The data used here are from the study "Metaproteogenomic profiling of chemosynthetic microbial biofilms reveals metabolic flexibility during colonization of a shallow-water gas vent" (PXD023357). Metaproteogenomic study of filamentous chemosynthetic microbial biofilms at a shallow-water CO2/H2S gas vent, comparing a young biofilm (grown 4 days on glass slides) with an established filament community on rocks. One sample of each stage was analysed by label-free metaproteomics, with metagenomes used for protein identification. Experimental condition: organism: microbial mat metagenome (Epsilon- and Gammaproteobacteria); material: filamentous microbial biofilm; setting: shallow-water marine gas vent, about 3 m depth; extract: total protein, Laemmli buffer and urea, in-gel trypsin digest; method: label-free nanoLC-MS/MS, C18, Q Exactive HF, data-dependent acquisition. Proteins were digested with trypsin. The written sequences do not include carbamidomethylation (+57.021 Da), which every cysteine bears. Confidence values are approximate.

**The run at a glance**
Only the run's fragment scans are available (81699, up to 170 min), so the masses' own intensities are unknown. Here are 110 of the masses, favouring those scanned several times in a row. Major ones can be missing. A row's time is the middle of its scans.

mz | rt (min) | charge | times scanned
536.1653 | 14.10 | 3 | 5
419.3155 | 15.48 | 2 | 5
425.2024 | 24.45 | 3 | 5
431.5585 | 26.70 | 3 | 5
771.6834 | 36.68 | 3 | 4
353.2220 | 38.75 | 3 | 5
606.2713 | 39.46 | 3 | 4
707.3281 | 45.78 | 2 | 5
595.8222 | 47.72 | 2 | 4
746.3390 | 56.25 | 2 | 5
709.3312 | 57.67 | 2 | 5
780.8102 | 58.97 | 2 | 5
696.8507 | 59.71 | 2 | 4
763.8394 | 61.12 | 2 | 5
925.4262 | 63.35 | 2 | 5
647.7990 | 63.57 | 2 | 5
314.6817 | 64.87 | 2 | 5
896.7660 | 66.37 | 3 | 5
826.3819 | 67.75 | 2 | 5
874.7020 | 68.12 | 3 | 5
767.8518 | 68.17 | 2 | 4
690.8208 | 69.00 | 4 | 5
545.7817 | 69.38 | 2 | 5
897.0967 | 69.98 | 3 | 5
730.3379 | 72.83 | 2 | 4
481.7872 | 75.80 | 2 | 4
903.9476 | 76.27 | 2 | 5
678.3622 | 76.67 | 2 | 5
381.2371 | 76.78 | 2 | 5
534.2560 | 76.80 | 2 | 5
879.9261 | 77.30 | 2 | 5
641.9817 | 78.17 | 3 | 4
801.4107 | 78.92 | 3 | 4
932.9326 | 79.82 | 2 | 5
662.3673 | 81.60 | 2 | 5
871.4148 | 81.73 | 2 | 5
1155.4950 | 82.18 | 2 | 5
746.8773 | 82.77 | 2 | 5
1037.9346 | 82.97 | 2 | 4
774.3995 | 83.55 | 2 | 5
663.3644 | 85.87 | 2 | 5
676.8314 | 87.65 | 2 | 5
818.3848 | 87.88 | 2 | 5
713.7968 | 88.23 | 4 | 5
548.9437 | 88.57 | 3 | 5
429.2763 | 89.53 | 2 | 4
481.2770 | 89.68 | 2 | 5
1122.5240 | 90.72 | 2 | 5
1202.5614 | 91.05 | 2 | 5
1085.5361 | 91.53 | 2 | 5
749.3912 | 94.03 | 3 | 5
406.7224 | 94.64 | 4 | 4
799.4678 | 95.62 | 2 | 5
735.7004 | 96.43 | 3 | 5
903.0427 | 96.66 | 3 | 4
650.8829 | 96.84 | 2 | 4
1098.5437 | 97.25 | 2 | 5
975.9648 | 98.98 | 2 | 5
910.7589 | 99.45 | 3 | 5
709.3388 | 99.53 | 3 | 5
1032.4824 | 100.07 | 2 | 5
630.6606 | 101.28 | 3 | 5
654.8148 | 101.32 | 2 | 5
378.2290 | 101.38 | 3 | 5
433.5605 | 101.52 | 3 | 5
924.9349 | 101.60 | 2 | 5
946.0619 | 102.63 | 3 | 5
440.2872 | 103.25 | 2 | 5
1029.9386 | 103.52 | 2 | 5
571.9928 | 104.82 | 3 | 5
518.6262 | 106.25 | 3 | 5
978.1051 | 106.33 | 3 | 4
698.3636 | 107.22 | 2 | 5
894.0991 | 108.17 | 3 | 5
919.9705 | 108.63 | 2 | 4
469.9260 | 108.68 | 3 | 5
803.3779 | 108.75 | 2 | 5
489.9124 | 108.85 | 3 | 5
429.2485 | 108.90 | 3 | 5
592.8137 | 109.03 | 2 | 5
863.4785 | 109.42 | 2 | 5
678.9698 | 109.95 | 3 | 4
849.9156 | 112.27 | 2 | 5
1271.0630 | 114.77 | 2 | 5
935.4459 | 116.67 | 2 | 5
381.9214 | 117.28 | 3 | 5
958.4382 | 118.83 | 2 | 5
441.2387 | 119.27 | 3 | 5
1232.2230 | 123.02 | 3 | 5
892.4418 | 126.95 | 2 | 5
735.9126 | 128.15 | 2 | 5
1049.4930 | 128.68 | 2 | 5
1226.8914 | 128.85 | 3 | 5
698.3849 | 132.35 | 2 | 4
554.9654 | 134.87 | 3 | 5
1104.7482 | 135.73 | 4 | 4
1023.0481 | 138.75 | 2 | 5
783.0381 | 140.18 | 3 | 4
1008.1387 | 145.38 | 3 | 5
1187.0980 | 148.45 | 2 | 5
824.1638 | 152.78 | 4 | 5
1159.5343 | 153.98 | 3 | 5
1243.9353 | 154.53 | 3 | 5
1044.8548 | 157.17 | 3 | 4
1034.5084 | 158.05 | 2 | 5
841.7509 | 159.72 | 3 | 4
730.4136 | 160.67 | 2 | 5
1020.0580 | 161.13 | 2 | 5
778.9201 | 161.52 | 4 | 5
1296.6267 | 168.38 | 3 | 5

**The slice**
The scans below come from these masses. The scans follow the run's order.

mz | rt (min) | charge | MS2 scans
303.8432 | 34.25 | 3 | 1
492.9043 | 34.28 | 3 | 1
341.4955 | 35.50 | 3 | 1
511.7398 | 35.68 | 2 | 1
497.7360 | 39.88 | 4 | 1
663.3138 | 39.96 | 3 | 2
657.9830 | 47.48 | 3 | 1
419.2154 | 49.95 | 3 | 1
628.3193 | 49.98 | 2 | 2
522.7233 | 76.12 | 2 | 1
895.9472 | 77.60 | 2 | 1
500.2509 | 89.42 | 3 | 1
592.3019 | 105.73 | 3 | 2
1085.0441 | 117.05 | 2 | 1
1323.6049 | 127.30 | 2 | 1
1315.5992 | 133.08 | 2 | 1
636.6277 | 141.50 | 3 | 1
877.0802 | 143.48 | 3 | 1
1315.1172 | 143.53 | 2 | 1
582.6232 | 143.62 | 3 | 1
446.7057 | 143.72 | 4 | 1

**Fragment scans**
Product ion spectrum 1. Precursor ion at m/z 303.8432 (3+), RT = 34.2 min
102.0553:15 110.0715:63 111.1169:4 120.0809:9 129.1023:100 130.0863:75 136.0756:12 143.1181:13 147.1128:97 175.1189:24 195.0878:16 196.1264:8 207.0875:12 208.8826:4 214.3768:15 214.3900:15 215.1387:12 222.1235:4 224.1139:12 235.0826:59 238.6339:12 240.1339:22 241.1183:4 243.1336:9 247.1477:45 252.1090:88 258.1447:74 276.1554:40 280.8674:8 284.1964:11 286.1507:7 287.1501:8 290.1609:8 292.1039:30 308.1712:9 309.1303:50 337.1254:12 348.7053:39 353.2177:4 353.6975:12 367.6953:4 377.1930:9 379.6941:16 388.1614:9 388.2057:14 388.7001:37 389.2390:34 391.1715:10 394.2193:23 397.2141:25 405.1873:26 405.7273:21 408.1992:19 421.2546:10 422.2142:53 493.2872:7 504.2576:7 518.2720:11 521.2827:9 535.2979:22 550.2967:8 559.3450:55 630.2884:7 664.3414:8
Fragment annotation:
102.06,imm(E)
110.07,imm(H)
129.10,y1-H2O
130.09,y1-NH3
147.11,y1
258.14,y2-H2O
276.16,y2
284.20,GII internal
308.17,HGI internal
309.13,NHG internal
348.71,y6^2+
389.24,y3
391.17,b4-NH3
397.21,y7-NH3^2+
405.73,y7^2+
408.20,b4
421.25,HGII internal
422.21,NHGI internal
493.29,a5
504.26,b5-NH3
521.28,b5
559.35,y5
Ranked matches:
  VNHGIIEK: very high, 99%

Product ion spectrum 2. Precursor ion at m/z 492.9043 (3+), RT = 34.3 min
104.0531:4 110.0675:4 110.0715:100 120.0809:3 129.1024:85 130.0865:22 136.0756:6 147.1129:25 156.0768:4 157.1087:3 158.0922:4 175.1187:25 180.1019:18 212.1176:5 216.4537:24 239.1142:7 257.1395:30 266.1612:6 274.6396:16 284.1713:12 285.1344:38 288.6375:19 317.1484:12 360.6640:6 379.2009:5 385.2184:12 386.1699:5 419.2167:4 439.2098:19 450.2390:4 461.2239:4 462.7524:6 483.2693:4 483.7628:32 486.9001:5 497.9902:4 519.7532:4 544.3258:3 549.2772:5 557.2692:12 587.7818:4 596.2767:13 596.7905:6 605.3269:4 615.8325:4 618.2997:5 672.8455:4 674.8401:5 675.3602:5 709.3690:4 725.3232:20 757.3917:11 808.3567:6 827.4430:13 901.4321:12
Fragment annotation:
110.07,imm(H)
120.08,imm(F)
129.10,y1-H2O
130.09,y1-NH3
147.11,y1
239.11,TH internal
257.14,a2
266.16,y2-H2O
284.17,y2
285.13,b2
288.64,b5^2+
317.15,b6^2+
360.66,b7^2+
379.20,y7^2+
385.22,y3
439.21,b4
486.90,precursor-H2O^3+
519.75,y10^2+
557.27,y5
587.78,y12-H2O^2+
596.79,y12^2+
757.39,y7
901.43,y9
Ranked matches:
  HFPGHGSSLGDTHK: very high, 99%

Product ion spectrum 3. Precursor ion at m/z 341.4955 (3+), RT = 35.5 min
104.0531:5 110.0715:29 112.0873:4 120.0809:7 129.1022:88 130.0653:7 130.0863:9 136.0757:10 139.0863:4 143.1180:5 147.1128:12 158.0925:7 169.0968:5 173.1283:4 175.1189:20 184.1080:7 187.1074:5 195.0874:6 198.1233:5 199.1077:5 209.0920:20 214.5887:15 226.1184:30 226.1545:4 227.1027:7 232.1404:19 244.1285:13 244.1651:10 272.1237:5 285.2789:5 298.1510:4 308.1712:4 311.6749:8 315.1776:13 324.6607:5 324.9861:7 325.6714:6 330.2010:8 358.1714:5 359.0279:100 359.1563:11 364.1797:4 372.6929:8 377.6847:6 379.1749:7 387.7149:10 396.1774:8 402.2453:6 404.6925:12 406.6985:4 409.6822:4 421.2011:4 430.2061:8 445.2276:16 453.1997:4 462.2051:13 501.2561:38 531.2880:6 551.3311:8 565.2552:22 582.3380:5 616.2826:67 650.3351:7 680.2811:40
Fragment annotation:
104.05,imm(M)
112.09,imm(R-NH3)
158.09,y1-NH3
175.12,y1
187.11,a2
232.14,y2
315.18,y3-CH4SO
372.69,y6-CH4SO^2+
379.17,y3
396.18,b6^2+
404.69,y6^2+
430.21,y7-CH4SO^2+
453.20,y7-H2O^2+
462.21,y7^2+
501.26,y4-CH4SO
565.26,y4
616.28,y5-CH4SO
680.28,y5
Ranked matches:
  VDKDWM[+15.9949]GR: very high, 99%

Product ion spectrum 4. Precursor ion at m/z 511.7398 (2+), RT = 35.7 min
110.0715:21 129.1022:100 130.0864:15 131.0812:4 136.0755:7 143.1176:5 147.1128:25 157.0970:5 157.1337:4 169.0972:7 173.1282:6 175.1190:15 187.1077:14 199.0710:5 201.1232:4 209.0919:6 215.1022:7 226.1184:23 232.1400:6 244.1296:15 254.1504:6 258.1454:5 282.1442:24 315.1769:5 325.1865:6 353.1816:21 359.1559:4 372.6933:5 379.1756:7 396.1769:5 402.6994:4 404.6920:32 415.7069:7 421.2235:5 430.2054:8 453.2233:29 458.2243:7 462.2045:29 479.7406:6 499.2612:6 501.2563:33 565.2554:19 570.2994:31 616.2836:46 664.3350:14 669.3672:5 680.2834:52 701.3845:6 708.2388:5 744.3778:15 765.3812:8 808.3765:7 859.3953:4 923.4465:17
The same neutral mass as scan 3, in a different charge state and at about the same time. The peaks in common include scan 3's b6^2+, y1, y2, y3, y4, y5, y6^2+ and y7^2+.
Fragment annotation:
175.12,y1
187.11,a2
215.10,b2
232.14,y2
315.18,y3-CH4SO
325.19,b3-H2O
359.16,DKD internal
372.69,y6-CH4SO^2+
379.18,y3
396.18,b6^2+
404.69,y6^2+
430.21,y7-CH4SO^2+
458.22,b4
462.20,y7^2+
479.74,precursor-CH4SO^2+
501.26,y4-CH4SO
565.26,y4
616.28,y5-CH4SO
680.28,y5
744.38,y6-CH4SO
808.38,y6
Ranked matches:
  VDKDWM[+15.9949]GR: very high, 99%

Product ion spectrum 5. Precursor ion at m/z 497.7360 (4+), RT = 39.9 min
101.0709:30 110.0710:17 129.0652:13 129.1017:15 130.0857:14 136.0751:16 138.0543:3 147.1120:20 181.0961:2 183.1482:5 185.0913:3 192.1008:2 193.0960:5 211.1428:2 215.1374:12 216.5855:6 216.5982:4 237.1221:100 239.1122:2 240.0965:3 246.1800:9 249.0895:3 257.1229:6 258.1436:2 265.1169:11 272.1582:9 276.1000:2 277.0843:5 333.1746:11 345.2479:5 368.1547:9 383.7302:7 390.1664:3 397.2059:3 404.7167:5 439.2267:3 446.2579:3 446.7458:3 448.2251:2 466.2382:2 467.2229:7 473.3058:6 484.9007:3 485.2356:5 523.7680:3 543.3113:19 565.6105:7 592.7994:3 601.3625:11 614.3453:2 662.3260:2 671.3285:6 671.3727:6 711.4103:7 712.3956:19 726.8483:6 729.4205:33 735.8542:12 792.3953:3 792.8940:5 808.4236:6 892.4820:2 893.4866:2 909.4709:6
Fragment annotation:
101.07,a2
110.07,imm(H)
129.07,b2
129.10,y1-H2O
130.09,y1-NH3
147.11,y1
258.14,y2-H2O
272.16,y5^2+
276.10,b3
333.17,y3
390.17,M[+15.9949]EL internal
397.21,PLGE internal
404.72,y8^2+
446.26,y4
523.77,y10^2+
543.31,y5
614.35,y6
662.33,y13-H2O^2+
671.33,y13^2+
671.37,y7
726.85,y14-H2O^2+
735.85,y14^2+
792.40,y15^2+
792.89,y15^2+ M+1
808.42,y8
909.47,y9
Ranked matches:
  GAM[+15.9949]ELEGTHHTHGAPLGEK: very high, 99%

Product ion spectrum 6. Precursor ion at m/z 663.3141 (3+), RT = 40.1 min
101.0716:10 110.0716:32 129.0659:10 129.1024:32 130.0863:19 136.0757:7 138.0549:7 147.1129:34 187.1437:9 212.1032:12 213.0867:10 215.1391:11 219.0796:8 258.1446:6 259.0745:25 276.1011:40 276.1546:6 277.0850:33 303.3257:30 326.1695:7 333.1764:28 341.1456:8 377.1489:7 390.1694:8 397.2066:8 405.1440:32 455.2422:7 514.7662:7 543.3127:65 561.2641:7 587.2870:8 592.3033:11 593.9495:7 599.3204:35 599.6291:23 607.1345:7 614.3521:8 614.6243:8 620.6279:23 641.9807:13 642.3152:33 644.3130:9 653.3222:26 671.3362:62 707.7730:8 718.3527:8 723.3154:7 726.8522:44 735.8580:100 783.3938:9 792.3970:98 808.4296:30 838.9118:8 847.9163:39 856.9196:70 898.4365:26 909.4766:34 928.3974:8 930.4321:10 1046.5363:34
The same neutral mass as scan 5, in a different charge state and at about the same time. Recurring here: scan 5's y3, y5, y6, y8, y9, y13^2+, y14^2+ and y15^2+.
Fragment annotation:
101.07,a2
110.07,imm(H)
129.07,b2
129.10,y1-H2O
130.09,y1-NH3
147.11,y1
212.10,b3-CH4SO
219.08,AM[+15.9949] internal
258.14,y2-H2O
259.07,M[+15.9949]E-H2O internal
276.10,b3
276.15,y2
277.09,M[+15.9949]E internal
333.18,y3
341.15,b4-CH4SO
377.15,a4
390.17,M[+15.9949]EL internal
397.21,PLGE internal
405.14,b4
455.24,y9^2+
514.77,y10-H2O^2+
543.31,y5
592.30,y11^2+
614.35,y6
620.63,y17^3+
641.98,precursor-CH4SO^3+
671.34,y13^2+
723.32,b14^2+
726.85,y14-H2O^2+
735.86,y14^2+
783.39,y15-H2O^2+
792.40,y15^2+
808.43,y8
847.92,y16-H2O^2+
856.92,y16^2+
898.44,y17-CH4SO^2+
909.48,y9
930.43,y17^2+
1046.54,y10
Ranked matches:
  GAM[+15.9949]ELEGTHHTHGAPLGEK: very high, 99%

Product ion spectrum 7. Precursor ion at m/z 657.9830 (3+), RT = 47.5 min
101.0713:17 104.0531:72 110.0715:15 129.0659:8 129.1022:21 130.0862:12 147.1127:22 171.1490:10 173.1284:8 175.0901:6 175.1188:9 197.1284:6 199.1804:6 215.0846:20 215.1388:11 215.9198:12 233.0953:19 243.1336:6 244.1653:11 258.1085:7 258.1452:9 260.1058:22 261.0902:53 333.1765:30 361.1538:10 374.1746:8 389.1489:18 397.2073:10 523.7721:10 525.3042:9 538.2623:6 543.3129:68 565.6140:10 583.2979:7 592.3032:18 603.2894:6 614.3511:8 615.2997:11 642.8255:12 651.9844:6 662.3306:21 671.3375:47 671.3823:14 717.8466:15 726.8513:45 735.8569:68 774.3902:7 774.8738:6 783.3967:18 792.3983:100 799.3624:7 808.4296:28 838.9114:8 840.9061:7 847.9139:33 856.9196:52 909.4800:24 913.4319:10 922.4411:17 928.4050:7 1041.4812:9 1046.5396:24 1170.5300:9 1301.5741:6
Against scan 5, the neutral mass is about 15.99 Da lighter. Shared peaks include scan 5's y5, y6, y8, y9, y10^2+, y13^2+, y14^2+ and y15^2+. Moved by the same mass: that scan's b3 to 260.11.
Fragment annotation:
101.07,a2
104.05,imm(M)
110.07,imm(H)
129.07,b2
129.10,y1-H2O
130.09,y1-NH3
147.11,y1
215.14,EL-CO internal
233.10,ME-CO internal
243.13,EL internal
258.15,y2-H2O
260.11,b3
261.09,ME internal
333.18,y3
361.15,a4
374.17,MEL internal
389.15,b4
397.21,PLGE internal
523.77,y10^2+
525.30,y5-H2O
543.31,y5
583.30,y11-H2O^2+
592.30,y11^2+
614.35,y6
615.30,y17^3+
642.83,y12^2+
651.98,precursor-H2O^3+
662.33,y13-H2O^2+
671.34,y13^2+
726.85,y14-H2O^2+
735.86,y14^2+
783.40,y15-H2O^2+
792.40,y15^2+
808.43,y8
847.91,y16-H2O^2+
856.92,y16^2+
909.48,y9
922.44,y17^2+
1046.54,y10
1301.57,b12
Ranked matches:
  GAMELEGTHHTHGAPLGEK: very high, 99%

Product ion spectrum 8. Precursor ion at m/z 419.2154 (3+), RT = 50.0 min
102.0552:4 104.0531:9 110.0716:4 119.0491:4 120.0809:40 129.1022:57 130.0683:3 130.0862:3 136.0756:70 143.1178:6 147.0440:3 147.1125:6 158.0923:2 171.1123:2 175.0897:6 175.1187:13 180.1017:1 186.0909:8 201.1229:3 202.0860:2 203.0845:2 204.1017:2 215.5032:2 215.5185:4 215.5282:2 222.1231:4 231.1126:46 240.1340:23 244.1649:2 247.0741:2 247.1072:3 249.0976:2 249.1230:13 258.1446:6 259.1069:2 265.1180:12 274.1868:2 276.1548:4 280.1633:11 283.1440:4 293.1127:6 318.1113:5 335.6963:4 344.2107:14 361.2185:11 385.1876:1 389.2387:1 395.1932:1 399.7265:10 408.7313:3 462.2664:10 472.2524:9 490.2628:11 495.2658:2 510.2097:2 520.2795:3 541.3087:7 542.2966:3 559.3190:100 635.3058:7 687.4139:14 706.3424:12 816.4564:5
Fragment annotation:
102.06,a1
120.08,imm(F)
136.08,imm(Y)
158.09,y1-NH3
175.12,y1
240.13,EK-H2O internal
249.12,a2
258.14,EK internal
259.11,b2-H2O
265.12,YE-CO internal
274.19,y2
280.16,y5^2+
293.11,YE internal
335.70,y6-NH3^2+
344.21,y6^2+
361.22,y3
399.73,y7-H2O^2+
408.73,y7^2+
462.27,y4
490.26,y8^2+
541.31,y5-H2O
542.30,y5-NH3
559.32,y5
687.41,y6
816.46,y7
Ranked matches:
  EFYEKPTSVR: very high, 99%

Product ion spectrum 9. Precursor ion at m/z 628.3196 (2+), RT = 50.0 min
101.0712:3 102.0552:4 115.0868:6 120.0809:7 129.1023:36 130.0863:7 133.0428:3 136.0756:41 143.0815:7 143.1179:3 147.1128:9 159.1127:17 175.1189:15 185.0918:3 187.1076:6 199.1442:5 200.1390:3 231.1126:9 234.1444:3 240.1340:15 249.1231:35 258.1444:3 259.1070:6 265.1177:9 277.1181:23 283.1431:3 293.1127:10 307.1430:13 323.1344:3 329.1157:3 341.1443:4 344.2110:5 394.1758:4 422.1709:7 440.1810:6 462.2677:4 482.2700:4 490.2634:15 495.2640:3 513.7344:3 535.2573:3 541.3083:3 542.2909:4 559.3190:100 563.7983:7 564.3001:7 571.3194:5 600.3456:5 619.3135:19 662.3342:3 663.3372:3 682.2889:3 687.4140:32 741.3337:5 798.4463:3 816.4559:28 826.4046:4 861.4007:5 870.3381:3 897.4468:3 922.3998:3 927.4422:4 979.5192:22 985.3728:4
Same neutral mass as scan 8, at another charge and at about the same time. Recurring here: scan 8's y1, y4, y5, y6, y6^2+, y7 and y8^2+.
Fragment annotation:
102.06,a1
120.08,imm(F)
136.08,imm(Y)
159.11,SV-CO internal
175.12,y1
187.11,SV internal
240.13,EK-H2O internal
249.12,a2
258.14,EK internal
259.11,b2-H2O
265.12,YE-CO internal
277.12,b2
293.11,YE internal
344.21,y6^2+
422.17,b3-H2O
440.18,b3
462.27,y4
490.26,y8^2+
541.31,y5-H2O
542.29,y5-NH3
559.32,y5
563.80,y9^2+
564.30,y9^2+ M+1
619.31,precursor-H2O^2+
687.41,y6
798.45,y7-H2O
816.46,y7
979.52,y8
Ranked matches:
  EFYEKPTSVR: very high, 99%

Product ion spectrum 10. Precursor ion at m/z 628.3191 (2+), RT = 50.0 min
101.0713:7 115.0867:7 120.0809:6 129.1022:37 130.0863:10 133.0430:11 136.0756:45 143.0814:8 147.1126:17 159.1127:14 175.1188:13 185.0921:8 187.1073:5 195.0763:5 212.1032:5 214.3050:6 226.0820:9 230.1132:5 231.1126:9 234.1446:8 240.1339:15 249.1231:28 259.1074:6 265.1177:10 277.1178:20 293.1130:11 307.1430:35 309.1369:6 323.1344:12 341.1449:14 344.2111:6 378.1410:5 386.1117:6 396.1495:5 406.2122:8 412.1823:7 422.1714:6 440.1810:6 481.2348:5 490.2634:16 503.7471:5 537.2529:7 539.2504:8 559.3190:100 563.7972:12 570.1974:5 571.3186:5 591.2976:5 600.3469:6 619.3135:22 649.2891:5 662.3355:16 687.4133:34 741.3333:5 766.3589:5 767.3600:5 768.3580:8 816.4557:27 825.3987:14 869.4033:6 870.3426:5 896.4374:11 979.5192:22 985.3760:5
Same neutral mass as scan 8, in a different charge state and at about the same time. Shared peaks include scan 8's y1, y5, y6, y6^2+, y7 and y8^2+.
Fragment annotation:
120.08,imm(F)
136.08,imm(Y)
159.11,SV-CO internal
175.12,y1
187.11,SV internal
249.12,a2
259.11,b2-H2O
265.12,YE-CO internal
277.12,b2
293.11,YE internal
344.21,y6^2+
412.18,a3
422.17,b3-H2O
440.18,b3
490.26,y8^2+
559.32,y5
563.80,y9^2+
619.31,precursor-H2O^2+
687.41,y6
816.46,y7
979.52,y8
Ranked matches:
  EFYEKPTSVR: very high, 99%

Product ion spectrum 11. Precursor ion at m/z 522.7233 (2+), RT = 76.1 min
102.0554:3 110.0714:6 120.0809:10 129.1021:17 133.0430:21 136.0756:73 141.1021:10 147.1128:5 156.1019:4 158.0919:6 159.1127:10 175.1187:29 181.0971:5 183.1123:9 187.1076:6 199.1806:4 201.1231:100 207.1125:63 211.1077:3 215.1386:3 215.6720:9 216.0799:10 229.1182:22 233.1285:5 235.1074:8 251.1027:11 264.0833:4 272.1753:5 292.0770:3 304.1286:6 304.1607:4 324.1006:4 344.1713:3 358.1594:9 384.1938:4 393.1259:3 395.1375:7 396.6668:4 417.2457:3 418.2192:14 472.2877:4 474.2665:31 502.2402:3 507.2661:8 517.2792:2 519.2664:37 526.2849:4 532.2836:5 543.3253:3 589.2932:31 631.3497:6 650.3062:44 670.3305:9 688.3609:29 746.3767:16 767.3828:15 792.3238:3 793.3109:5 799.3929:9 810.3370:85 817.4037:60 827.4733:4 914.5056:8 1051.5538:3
Fragment annotation:
133.04,imm(C(cam))
136.08,imm(Y)
158.09,y1-NH3
175.12,y1
207.11,a2
235.11,b2
264.08,CM-CO internal
292.08,CM internal
324.10,YC internal
344.17,y2-NH3
393.13,CMT internal
395.14,b3
396.67,y6-H2O^2+
418.22,y3
502.24,y4-NH3
519.27,y4
650.31,y5
792.32,y6-H2O
793.31,y6-NH3
810.34,y6
Ranked matches:
  AYCMTGWR: very high, 99%

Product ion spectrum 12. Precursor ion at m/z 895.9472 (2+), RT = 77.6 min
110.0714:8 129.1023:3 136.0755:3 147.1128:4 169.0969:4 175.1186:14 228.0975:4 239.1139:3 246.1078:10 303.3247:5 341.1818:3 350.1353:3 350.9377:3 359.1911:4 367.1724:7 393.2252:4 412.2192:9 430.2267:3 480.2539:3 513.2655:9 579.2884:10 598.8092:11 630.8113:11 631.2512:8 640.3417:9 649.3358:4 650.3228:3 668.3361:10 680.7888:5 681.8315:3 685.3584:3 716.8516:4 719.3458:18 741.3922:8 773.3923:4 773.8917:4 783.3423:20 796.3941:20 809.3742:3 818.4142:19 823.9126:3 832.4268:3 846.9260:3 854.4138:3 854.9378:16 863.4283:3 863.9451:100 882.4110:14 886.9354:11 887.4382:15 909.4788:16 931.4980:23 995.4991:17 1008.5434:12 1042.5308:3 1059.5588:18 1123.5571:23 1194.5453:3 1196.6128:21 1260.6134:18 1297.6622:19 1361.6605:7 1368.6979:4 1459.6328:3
Fragment annotation:
110.07,imm(H)
175.12,y1
228.10,b3-H2O
239.11,TH internal
246.11,b3
341.18,b4-H2O
359.19,b4
367.17,THQ internal
393.23,y3
412.22,b5-H2O
430.23,b5
480.25,THQI internal
513.27,b6-H2O
579.29,y5
598.81,y11-CH4SO^2+
630.81,y11^2+
640.34,a7
650.32,b7-H2O
668.34,b7
716.85,y13^2+
719.35,y7-CH4SO
741.39,y14-CH4SO^2+
773.39,y14^2+
773.89,y14^2+ M+1
783.34,y7
796.39,b8
818.41,y8-CH4SO
823.91,y15^2+
863.95,precursor-CH4SO^2+
882.41,y8
886.94,precursor-H2O^2+
887.44,precursor-NH3^2+
909.48,b9
931.50,y9-CH4SO
995.50,y9
1008.54,b10
1059.56,y10-CH4SO
1123.56,y10
1196.61,y11-CH4SO
1260.61,y11
1297.66,y12-CH4SO
1361.66,y12
1368.70,y13-CH4SO
Ranked matches:
  SGTLATHQIVGM[+15.9949]GEAFR: very high, 99%

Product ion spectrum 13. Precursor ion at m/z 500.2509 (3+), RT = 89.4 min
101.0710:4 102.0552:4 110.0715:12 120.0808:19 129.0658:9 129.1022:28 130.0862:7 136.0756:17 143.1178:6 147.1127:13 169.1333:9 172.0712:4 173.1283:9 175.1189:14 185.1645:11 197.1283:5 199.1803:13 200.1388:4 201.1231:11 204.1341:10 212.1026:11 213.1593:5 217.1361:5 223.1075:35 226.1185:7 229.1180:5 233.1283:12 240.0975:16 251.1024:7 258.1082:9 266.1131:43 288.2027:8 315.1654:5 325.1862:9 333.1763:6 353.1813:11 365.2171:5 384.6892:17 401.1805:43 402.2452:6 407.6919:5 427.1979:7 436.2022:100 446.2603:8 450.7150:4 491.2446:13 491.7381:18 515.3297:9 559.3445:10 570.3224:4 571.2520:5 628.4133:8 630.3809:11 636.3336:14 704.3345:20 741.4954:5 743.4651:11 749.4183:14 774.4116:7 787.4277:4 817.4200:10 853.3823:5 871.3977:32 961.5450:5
Fragment annotation: none
Ranked matches: not identified

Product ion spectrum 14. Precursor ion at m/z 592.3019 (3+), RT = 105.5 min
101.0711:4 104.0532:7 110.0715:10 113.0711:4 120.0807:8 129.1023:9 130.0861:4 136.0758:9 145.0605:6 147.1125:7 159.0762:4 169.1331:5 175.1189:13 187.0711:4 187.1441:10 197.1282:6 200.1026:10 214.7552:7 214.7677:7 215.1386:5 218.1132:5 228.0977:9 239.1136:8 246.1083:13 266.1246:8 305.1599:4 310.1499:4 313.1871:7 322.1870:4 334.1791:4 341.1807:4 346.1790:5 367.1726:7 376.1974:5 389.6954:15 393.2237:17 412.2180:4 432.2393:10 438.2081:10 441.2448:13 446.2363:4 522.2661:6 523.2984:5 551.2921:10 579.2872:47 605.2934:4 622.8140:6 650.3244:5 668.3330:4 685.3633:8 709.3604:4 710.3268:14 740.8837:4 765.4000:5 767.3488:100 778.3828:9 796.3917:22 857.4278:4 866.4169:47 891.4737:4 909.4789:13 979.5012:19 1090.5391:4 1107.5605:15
Compared with scan 12, this peptide measures about 16.00 Da lighter. The peaks in common include scan 12's b3, b7, b8, b9, y1, y3 and y5. Moved by the same mass, divided by the ion's charge: that scan's y7 to 767.35, y8 to 866.42, y9 to 979.50, y10 to 1107.56, y11^2+ to 622.81.
Fragment annotation:
101.07,imm(Q)
104.05,imm(M)
110.07,imm(H)
120.08,imm(F)
145.06,b2
159.08,GT internal
175.12,y1
187.07,GE internal
187.14,TL-CO internal
197.13,TL-H2O internal
215.14,TL internal
218.11,a3
228.10,b3-H2O
239.11,TH internal
246.11,b3
266.12,HQ internal
305.16,y2-NH3
310.15,ATH internal
322.19,y2
341.18,b4-H2O
367.17,THQ internal
376.20,y3-NH3
389.70,b8-H2O^2+
393.22,y3
412.22,b5-H2O
438.21,ATHQ internal
446.24,b9-H2O^2+
522.27,y4
579.29,y5
622.81,y11^2+
650.32,b7-H2O
668.33,b7
710.33,y6
765.40,y14^2+
767.35,y7
778.38,b8-H2O
796.39,b8
866.42,y8
891.47,b9-H2O
909.48,b9
979.50,y9
1090.54,y10-NH3
1107.56,y10
Ranked matches:
  SGTLATHQIVGMGEAFR: very high, 99%

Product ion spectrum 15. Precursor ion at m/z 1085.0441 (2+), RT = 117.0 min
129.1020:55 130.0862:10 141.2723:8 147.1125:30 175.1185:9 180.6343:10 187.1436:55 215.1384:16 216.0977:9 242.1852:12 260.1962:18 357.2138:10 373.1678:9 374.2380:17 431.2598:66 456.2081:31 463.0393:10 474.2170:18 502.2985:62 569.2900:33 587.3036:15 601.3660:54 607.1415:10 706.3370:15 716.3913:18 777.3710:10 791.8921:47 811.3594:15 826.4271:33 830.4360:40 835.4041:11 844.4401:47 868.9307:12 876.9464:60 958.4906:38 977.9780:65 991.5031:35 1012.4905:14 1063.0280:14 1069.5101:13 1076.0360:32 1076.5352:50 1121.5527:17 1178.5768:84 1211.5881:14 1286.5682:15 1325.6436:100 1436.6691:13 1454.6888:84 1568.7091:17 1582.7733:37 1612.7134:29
Fragment annotation:
129.10,y1-H2O
130.09,y1-NH3
147.11,y1
187.14,a2
215.14,b2
242.19,y2-H2O
260.20,y2
357.21,y3-NH3
373.17,LSDG internal
374.24,y3
431.26,y4
456.21,b5-H2O
474.22,b5
502.30,y5
569.29,b6-H2O
587.30,b6
601.37,y6
716.39,y7
791.89,y14^2+
826.43,b8-H2O
830.44,y8
844.44,b8
876.95,y16^2+
958.49,y9
977.98,y18^2+
991.50,b9
1076.04,precursor-H2O^2+
1076.54,precursor-NH3^2+
1121.55,y10
1178.58,y11
1211.59,b11
1325.64,y12
1436.67,b13-NH3
1454.69,y13
1568.71,b14
1582.77,y14
Ranked matches:
  TLSDGLKEFGYQNDVAGNIK: very high, 99%

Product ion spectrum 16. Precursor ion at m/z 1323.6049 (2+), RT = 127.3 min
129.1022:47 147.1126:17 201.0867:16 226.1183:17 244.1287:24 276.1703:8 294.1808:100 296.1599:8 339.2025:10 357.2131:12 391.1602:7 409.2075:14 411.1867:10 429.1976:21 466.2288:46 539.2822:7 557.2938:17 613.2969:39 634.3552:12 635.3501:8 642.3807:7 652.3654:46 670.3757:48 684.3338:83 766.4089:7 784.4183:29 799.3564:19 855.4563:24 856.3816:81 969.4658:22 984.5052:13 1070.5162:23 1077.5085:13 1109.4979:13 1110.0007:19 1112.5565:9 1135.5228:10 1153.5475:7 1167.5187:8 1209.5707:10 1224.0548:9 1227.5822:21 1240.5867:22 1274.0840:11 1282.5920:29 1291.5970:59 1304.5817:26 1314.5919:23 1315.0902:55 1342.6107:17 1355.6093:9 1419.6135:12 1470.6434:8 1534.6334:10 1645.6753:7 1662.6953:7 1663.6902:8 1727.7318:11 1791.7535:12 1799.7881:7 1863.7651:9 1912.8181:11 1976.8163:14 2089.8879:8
Fragment annotation:
129.10,y1-H2O
147.11,y1
201.09,b2
244.13,DK internal
276.17,y2-H2O
294.18,y2
296.16,b3-H2O
357.21,LDK internal
391.16,GDAF internal
409.21,y3
411.19,b4-H2O
429.20,b4
466.23,y4
539.28,b5-H2O
557.29,b5
613.30,y5
642.38,a6
652.37,b6-H2O
670.38,b6
684.33,y6
766.41,b7-H2O
784.42,b7
799.36,y7
855.46,b8
856.38,y8
969.47,y9
984.51,b9
1070.52,y10
1077.51,y20-CH4SO^2+
1109.50,y20^2+
1110.00,y20^2+ M+1
1112.56,b10
1153.55,y11-CH4SO
1209.57,b11-H2O
1227.58,b11
1240.59,y12-CH4SO
1291.60,precursor-CH4SO^2+
1304.58,y12
1314.59,precursor-H2O^2+
1315.09,precursor-NH3^2+
1342.61,b12
1355.61,y13-CH4SO
1419.61,y13
1470.64,y14-CH4SO
1534.63,y14
1645.68,y15-NH3
1662.70,y15
1663.69,y15 M+1
1727.73,y16-CH4SO
1912.82,y18-CH4SO
1976.82,y18
2089.89,y19
Ranked matches:
  EALDKLNAEQDDSM[+15.9949]TLGDAFGDFK: high, 90%

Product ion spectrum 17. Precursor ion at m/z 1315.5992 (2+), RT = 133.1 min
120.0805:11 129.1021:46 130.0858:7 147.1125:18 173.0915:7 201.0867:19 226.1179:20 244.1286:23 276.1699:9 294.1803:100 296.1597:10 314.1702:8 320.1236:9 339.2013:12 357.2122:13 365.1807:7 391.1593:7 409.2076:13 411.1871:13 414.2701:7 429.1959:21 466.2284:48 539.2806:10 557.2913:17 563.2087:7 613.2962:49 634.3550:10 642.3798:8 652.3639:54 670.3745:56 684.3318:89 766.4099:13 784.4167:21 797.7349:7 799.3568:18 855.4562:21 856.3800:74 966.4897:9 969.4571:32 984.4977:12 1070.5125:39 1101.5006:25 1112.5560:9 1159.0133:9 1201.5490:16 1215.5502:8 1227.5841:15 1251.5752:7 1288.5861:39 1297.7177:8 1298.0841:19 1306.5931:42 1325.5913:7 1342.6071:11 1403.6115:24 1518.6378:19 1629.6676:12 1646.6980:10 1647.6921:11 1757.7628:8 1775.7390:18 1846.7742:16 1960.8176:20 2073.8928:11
Compared with scan 16, this peptide measures about 16.01 Da lighter. The peaks in common include scan 16's y3, y4, y5, y6, y7, y8, y9 and y10. Moved by the same mass: that scan's y12 to 1288.59, y13 to 1403.61, y14 to 1518.64, y15 to 1646.70, y18 to 1960.82.
Fragment annotation:
120.08,imm(F)
129.10,y1-H2O
130.09,y1-NH3
147.11,y1
173.09,a2
201.09,b2
244.13,DK internal
276.17,y2-H2O
294.18,y2
296.16,b3-H2O
314.17,b3
320.12,FGD internal
357.21,LDK internal
391.16,GDAF internal
409.21,y3
411.19,b4-H2O
429.20,b4
466.23,y4
539.28,b5-H2O
557.29,b5
613.30,y5
642.38,a6
652.36,b6-H2O
670.37,b6
684.33,y6
766.41,b7-H2O
784.42,b7
799.36,y7
855.46,b8
856.38,y8
966.49,b9-H2O
969.46,y9
984.50,b9
1070.51,y10
1101.50,y20^2+
1112.56,b10
1159.01,y21^2+
1201.55,y11
1215.55,y22^2+
1227.58,b11
1288.59,y12
1306.59,precursor-H2O^2+
1325.59,b12-NH3
1342.61,b12
1403.61,y13
1518.64,y14
1629.67,y15-NH3
1646.70,y15
1647.69,y15 M+1
1775.74,y16
1846.77,y17
1960.82,y18
2073.89,y19
Ranked matches:
  EALDKLNAEQDDSMTLGDAFGDFK: very high, 99%

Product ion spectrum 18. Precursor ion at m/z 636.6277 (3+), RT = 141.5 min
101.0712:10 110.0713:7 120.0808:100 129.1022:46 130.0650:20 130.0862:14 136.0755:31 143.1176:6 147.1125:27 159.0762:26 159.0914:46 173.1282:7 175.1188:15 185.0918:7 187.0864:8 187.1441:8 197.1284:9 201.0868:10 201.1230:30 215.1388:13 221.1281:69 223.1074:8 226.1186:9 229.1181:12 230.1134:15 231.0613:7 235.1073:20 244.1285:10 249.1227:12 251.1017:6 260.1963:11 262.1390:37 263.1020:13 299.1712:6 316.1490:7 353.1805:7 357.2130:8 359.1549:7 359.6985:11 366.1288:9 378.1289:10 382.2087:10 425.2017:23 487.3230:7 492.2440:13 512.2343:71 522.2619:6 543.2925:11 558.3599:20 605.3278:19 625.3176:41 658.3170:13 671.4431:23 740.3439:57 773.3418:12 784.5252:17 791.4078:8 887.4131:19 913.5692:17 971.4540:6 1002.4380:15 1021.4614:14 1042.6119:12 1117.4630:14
Fragment annotation:
120.08,imm(F)
129.10,y1-H2O
130.09,y1-NH3
136.08,imm(Y)
147.11,y1
159.09,imm(W)
173.13,IS-CO internal
201.12,IS internal
221.13,a2
223.11,SY-CO internal
229.12,DL internal
231.06,DD internal
235.11,DF-CO internal
244.13,y2-H2O
249.12,b2
251.10,SY internal
262.14,y2
263.10,DF internal
316.15,DIS internal
357.21,KDL internal
366.13,SYD internal
378.13,DDF internal
425.20,y3
492.24,b4
512.23,y4
543.29,KDLW internal
605.33,b5
625.32,y5
740.34,y6
791.41,b6
887.41,y7
1002.44,y8
1021.46,b8
1117.46,y9
Ranked matches:
  TFKDLWDDFDISYDK: very high, 99%

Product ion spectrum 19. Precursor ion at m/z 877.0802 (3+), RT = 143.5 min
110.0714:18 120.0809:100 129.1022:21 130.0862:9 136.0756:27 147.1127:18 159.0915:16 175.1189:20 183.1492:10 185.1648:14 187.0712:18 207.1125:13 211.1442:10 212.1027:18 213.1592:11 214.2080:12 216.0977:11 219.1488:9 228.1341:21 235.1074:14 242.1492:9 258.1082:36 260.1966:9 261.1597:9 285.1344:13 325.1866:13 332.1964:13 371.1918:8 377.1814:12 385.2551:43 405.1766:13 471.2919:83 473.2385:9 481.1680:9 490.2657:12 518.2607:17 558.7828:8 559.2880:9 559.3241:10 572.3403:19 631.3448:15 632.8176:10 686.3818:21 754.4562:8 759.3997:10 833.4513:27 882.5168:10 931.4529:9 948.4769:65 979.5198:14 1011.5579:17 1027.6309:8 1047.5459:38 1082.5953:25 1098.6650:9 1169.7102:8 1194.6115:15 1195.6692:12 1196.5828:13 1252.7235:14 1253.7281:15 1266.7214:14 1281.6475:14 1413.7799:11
Fragment annotation: none
Ranked matches: not identified

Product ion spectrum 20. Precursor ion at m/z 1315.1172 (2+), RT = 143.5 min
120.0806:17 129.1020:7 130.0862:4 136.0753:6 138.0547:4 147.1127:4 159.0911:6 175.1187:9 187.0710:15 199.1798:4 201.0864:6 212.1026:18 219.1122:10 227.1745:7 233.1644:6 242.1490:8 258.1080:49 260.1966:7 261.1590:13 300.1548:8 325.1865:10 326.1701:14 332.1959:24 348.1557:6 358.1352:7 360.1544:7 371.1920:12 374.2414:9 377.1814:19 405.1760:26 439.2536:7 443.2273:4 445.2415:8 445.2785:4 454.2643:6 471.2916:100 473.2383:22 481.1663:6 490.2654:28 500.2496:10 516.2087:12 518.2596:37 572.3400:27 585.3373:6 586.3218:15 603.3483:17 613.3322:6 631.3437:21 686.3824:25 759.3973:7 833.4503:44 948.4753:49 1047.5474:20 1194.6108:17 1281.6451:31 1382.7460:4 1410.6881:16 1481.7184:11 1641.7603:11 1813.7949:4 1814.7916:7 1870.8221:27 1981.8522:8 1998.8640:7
Fragment annotation: none
Ranked matches: unassigned

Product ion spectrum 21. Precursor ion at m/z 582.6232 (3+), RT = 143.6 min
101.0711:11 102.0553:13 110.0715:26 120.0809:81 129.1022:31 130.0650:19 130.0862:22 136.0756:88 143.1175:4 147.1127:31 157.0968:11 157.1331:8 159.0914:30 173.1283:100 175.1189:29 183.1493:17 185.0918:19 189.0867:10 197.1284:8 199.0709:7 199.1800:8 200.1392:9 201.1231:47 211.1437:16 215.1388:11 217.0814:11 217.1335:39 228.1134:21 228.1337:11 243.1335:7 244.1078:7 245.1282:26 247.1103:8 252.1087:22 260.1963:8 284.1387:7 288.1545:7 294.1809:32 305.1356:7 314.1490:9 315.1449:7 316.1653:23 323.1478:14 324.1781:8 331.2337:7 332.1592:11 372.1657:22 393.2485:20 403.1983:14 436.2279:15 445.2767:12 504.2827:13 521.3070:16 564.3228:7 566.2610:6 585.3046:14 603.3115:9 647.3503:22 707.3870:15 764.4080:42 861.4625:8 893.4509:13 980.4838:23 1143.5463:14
Fragment annotation:
101.07,imm(Q)
102.06,imm(E)
120.08,imm(F)
129.10,y1-H2O
130.09,y1-NH3
136.08,imm(Y)
147.11,y1
157.10,SP-CO internal
159.09,imm(W)
173.13,a2
185.09,SP internal
189.09,SE-CO internal
197.13,y3^2+
199.07,SE-H2O internal
200.14,QV-CO internal
201.12,b2
217.08,SE internal
217.13,PF-CO internal
228.13,QV internal
244.11,GW internal
245.13,PF internal
288.15,b3
294.18,y2
314.15,SPF-H2O internal
315.14,WQ internal
316.17,PFA internal
332.16,SPF internal
372.17,GWQ internal
393.25,y3
403.20,SPFA internal
504.28,y4-NH3
521.31,y4
566.26,PFAYS internal
585.30,b6-H2O
603.31,b6
707.39,y5
764.41,y6
893.45,y7
980.48,y8
1143.55,y9
Ranked matches:
  SLSPFAYSEGWQVFK: very high, 99%

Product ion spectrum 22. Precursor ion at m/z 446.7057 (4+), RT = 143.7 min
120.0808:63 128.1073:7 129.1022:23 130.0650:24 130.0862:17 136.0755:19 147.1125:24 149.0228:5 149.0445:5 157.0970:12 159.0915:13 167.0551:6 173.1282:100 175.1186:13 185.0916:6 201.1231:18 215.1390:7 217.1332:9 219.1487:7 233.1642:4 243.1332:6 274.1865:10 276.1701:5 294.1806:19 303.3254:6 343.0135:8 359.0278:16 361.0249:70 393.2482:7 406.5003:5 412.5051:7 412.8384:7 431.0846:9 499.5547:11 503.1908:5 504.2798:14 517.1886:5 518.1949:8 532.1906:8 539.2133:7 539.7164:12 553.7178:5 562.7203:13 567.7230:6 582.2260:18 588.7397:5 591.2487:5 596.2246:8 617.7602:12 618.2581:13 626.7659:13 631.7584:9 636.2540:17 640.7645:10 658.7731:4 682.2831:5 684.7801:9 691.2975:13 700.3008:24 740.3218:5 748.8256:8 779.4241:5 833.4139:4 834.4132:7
Against scan 21, the neutral mass is about 37.95 Da heavier. Recurring here: that scan's b2, y1, y2 and y3.
Fragment annotation:
120.08,imm(F)
129.10,y1-H2O
130.09,y1-NH3
136.08,imm(Y)
147.11,y1
157.10,SP-CO internal
159.09,imm(W)
173.13,a2
185.09,SP internal
201.12,b2
276.17,y2-H2O
294.18,y2
393.25,y3
504.28,y4-NH3
591.25,y9^2+
617.76,y10-H2O^2+
618.26,y10-NH3^2+
626.77,y10^2+
691.30,y11-H2O^2+
700.30,y11^2+
748.83,y12^2+
Ranked matches:
  SLSPFAYSEGWQVFK with a calcium ion in place of two protons (+37.947 Da); the site is not settled: high, 90%

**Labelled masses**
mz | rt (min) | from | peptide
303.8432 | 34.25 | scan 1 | VNHGIIEK
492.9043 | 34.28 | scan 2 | HFPGHGSSLGDTHK
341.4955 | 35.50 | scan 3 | VDKDWM[+15.9949]GR
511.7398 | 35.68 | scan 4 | VDKDWM[+15.9949]GR
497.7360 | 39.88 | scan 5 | GAM[+15.9949]ELEGTHHTHGAPLGEK
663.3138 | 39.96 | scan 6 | GAM[+15.9949]ELEGTHHTHGAPLGEK
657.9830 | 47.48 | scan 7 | GAMELEGTHHTHGAPLGEK
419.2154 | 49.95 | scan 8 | EFYEKPTSVR
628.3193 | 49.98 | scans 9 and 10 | EFYEKPTSVR
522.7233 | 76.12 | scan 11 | AYCMTGWR
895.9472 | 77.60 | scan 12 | SGTLATHQIVGM[+15.9949]GEAFR
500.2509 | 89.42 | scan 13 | unlabelled
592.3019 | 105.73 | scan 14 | SGTLATHQIVGMGEAFR
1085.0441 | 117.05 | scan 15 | TLSDGLKEFGYQNDVAGNIK
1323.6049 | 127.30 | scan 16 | EALDKLNAEQDDSM[+15.9949]TLGDAFGDFK
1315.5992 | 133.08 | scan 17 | EALDKLNAEQDDSMTLGDAFGDFK
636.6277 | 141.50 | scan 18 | TFKDLWDDFDISYDK
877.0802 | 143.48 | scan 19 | unlabelled
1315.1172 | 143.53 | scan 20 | unlabelled
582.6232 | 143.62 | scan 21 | SLSPFAYSEGWQVFK
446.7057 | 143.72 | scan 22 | SLSPFAYSEGWQVFK, carrying a calcium ion in place of two protons (+37.947 Da) at an undetermined site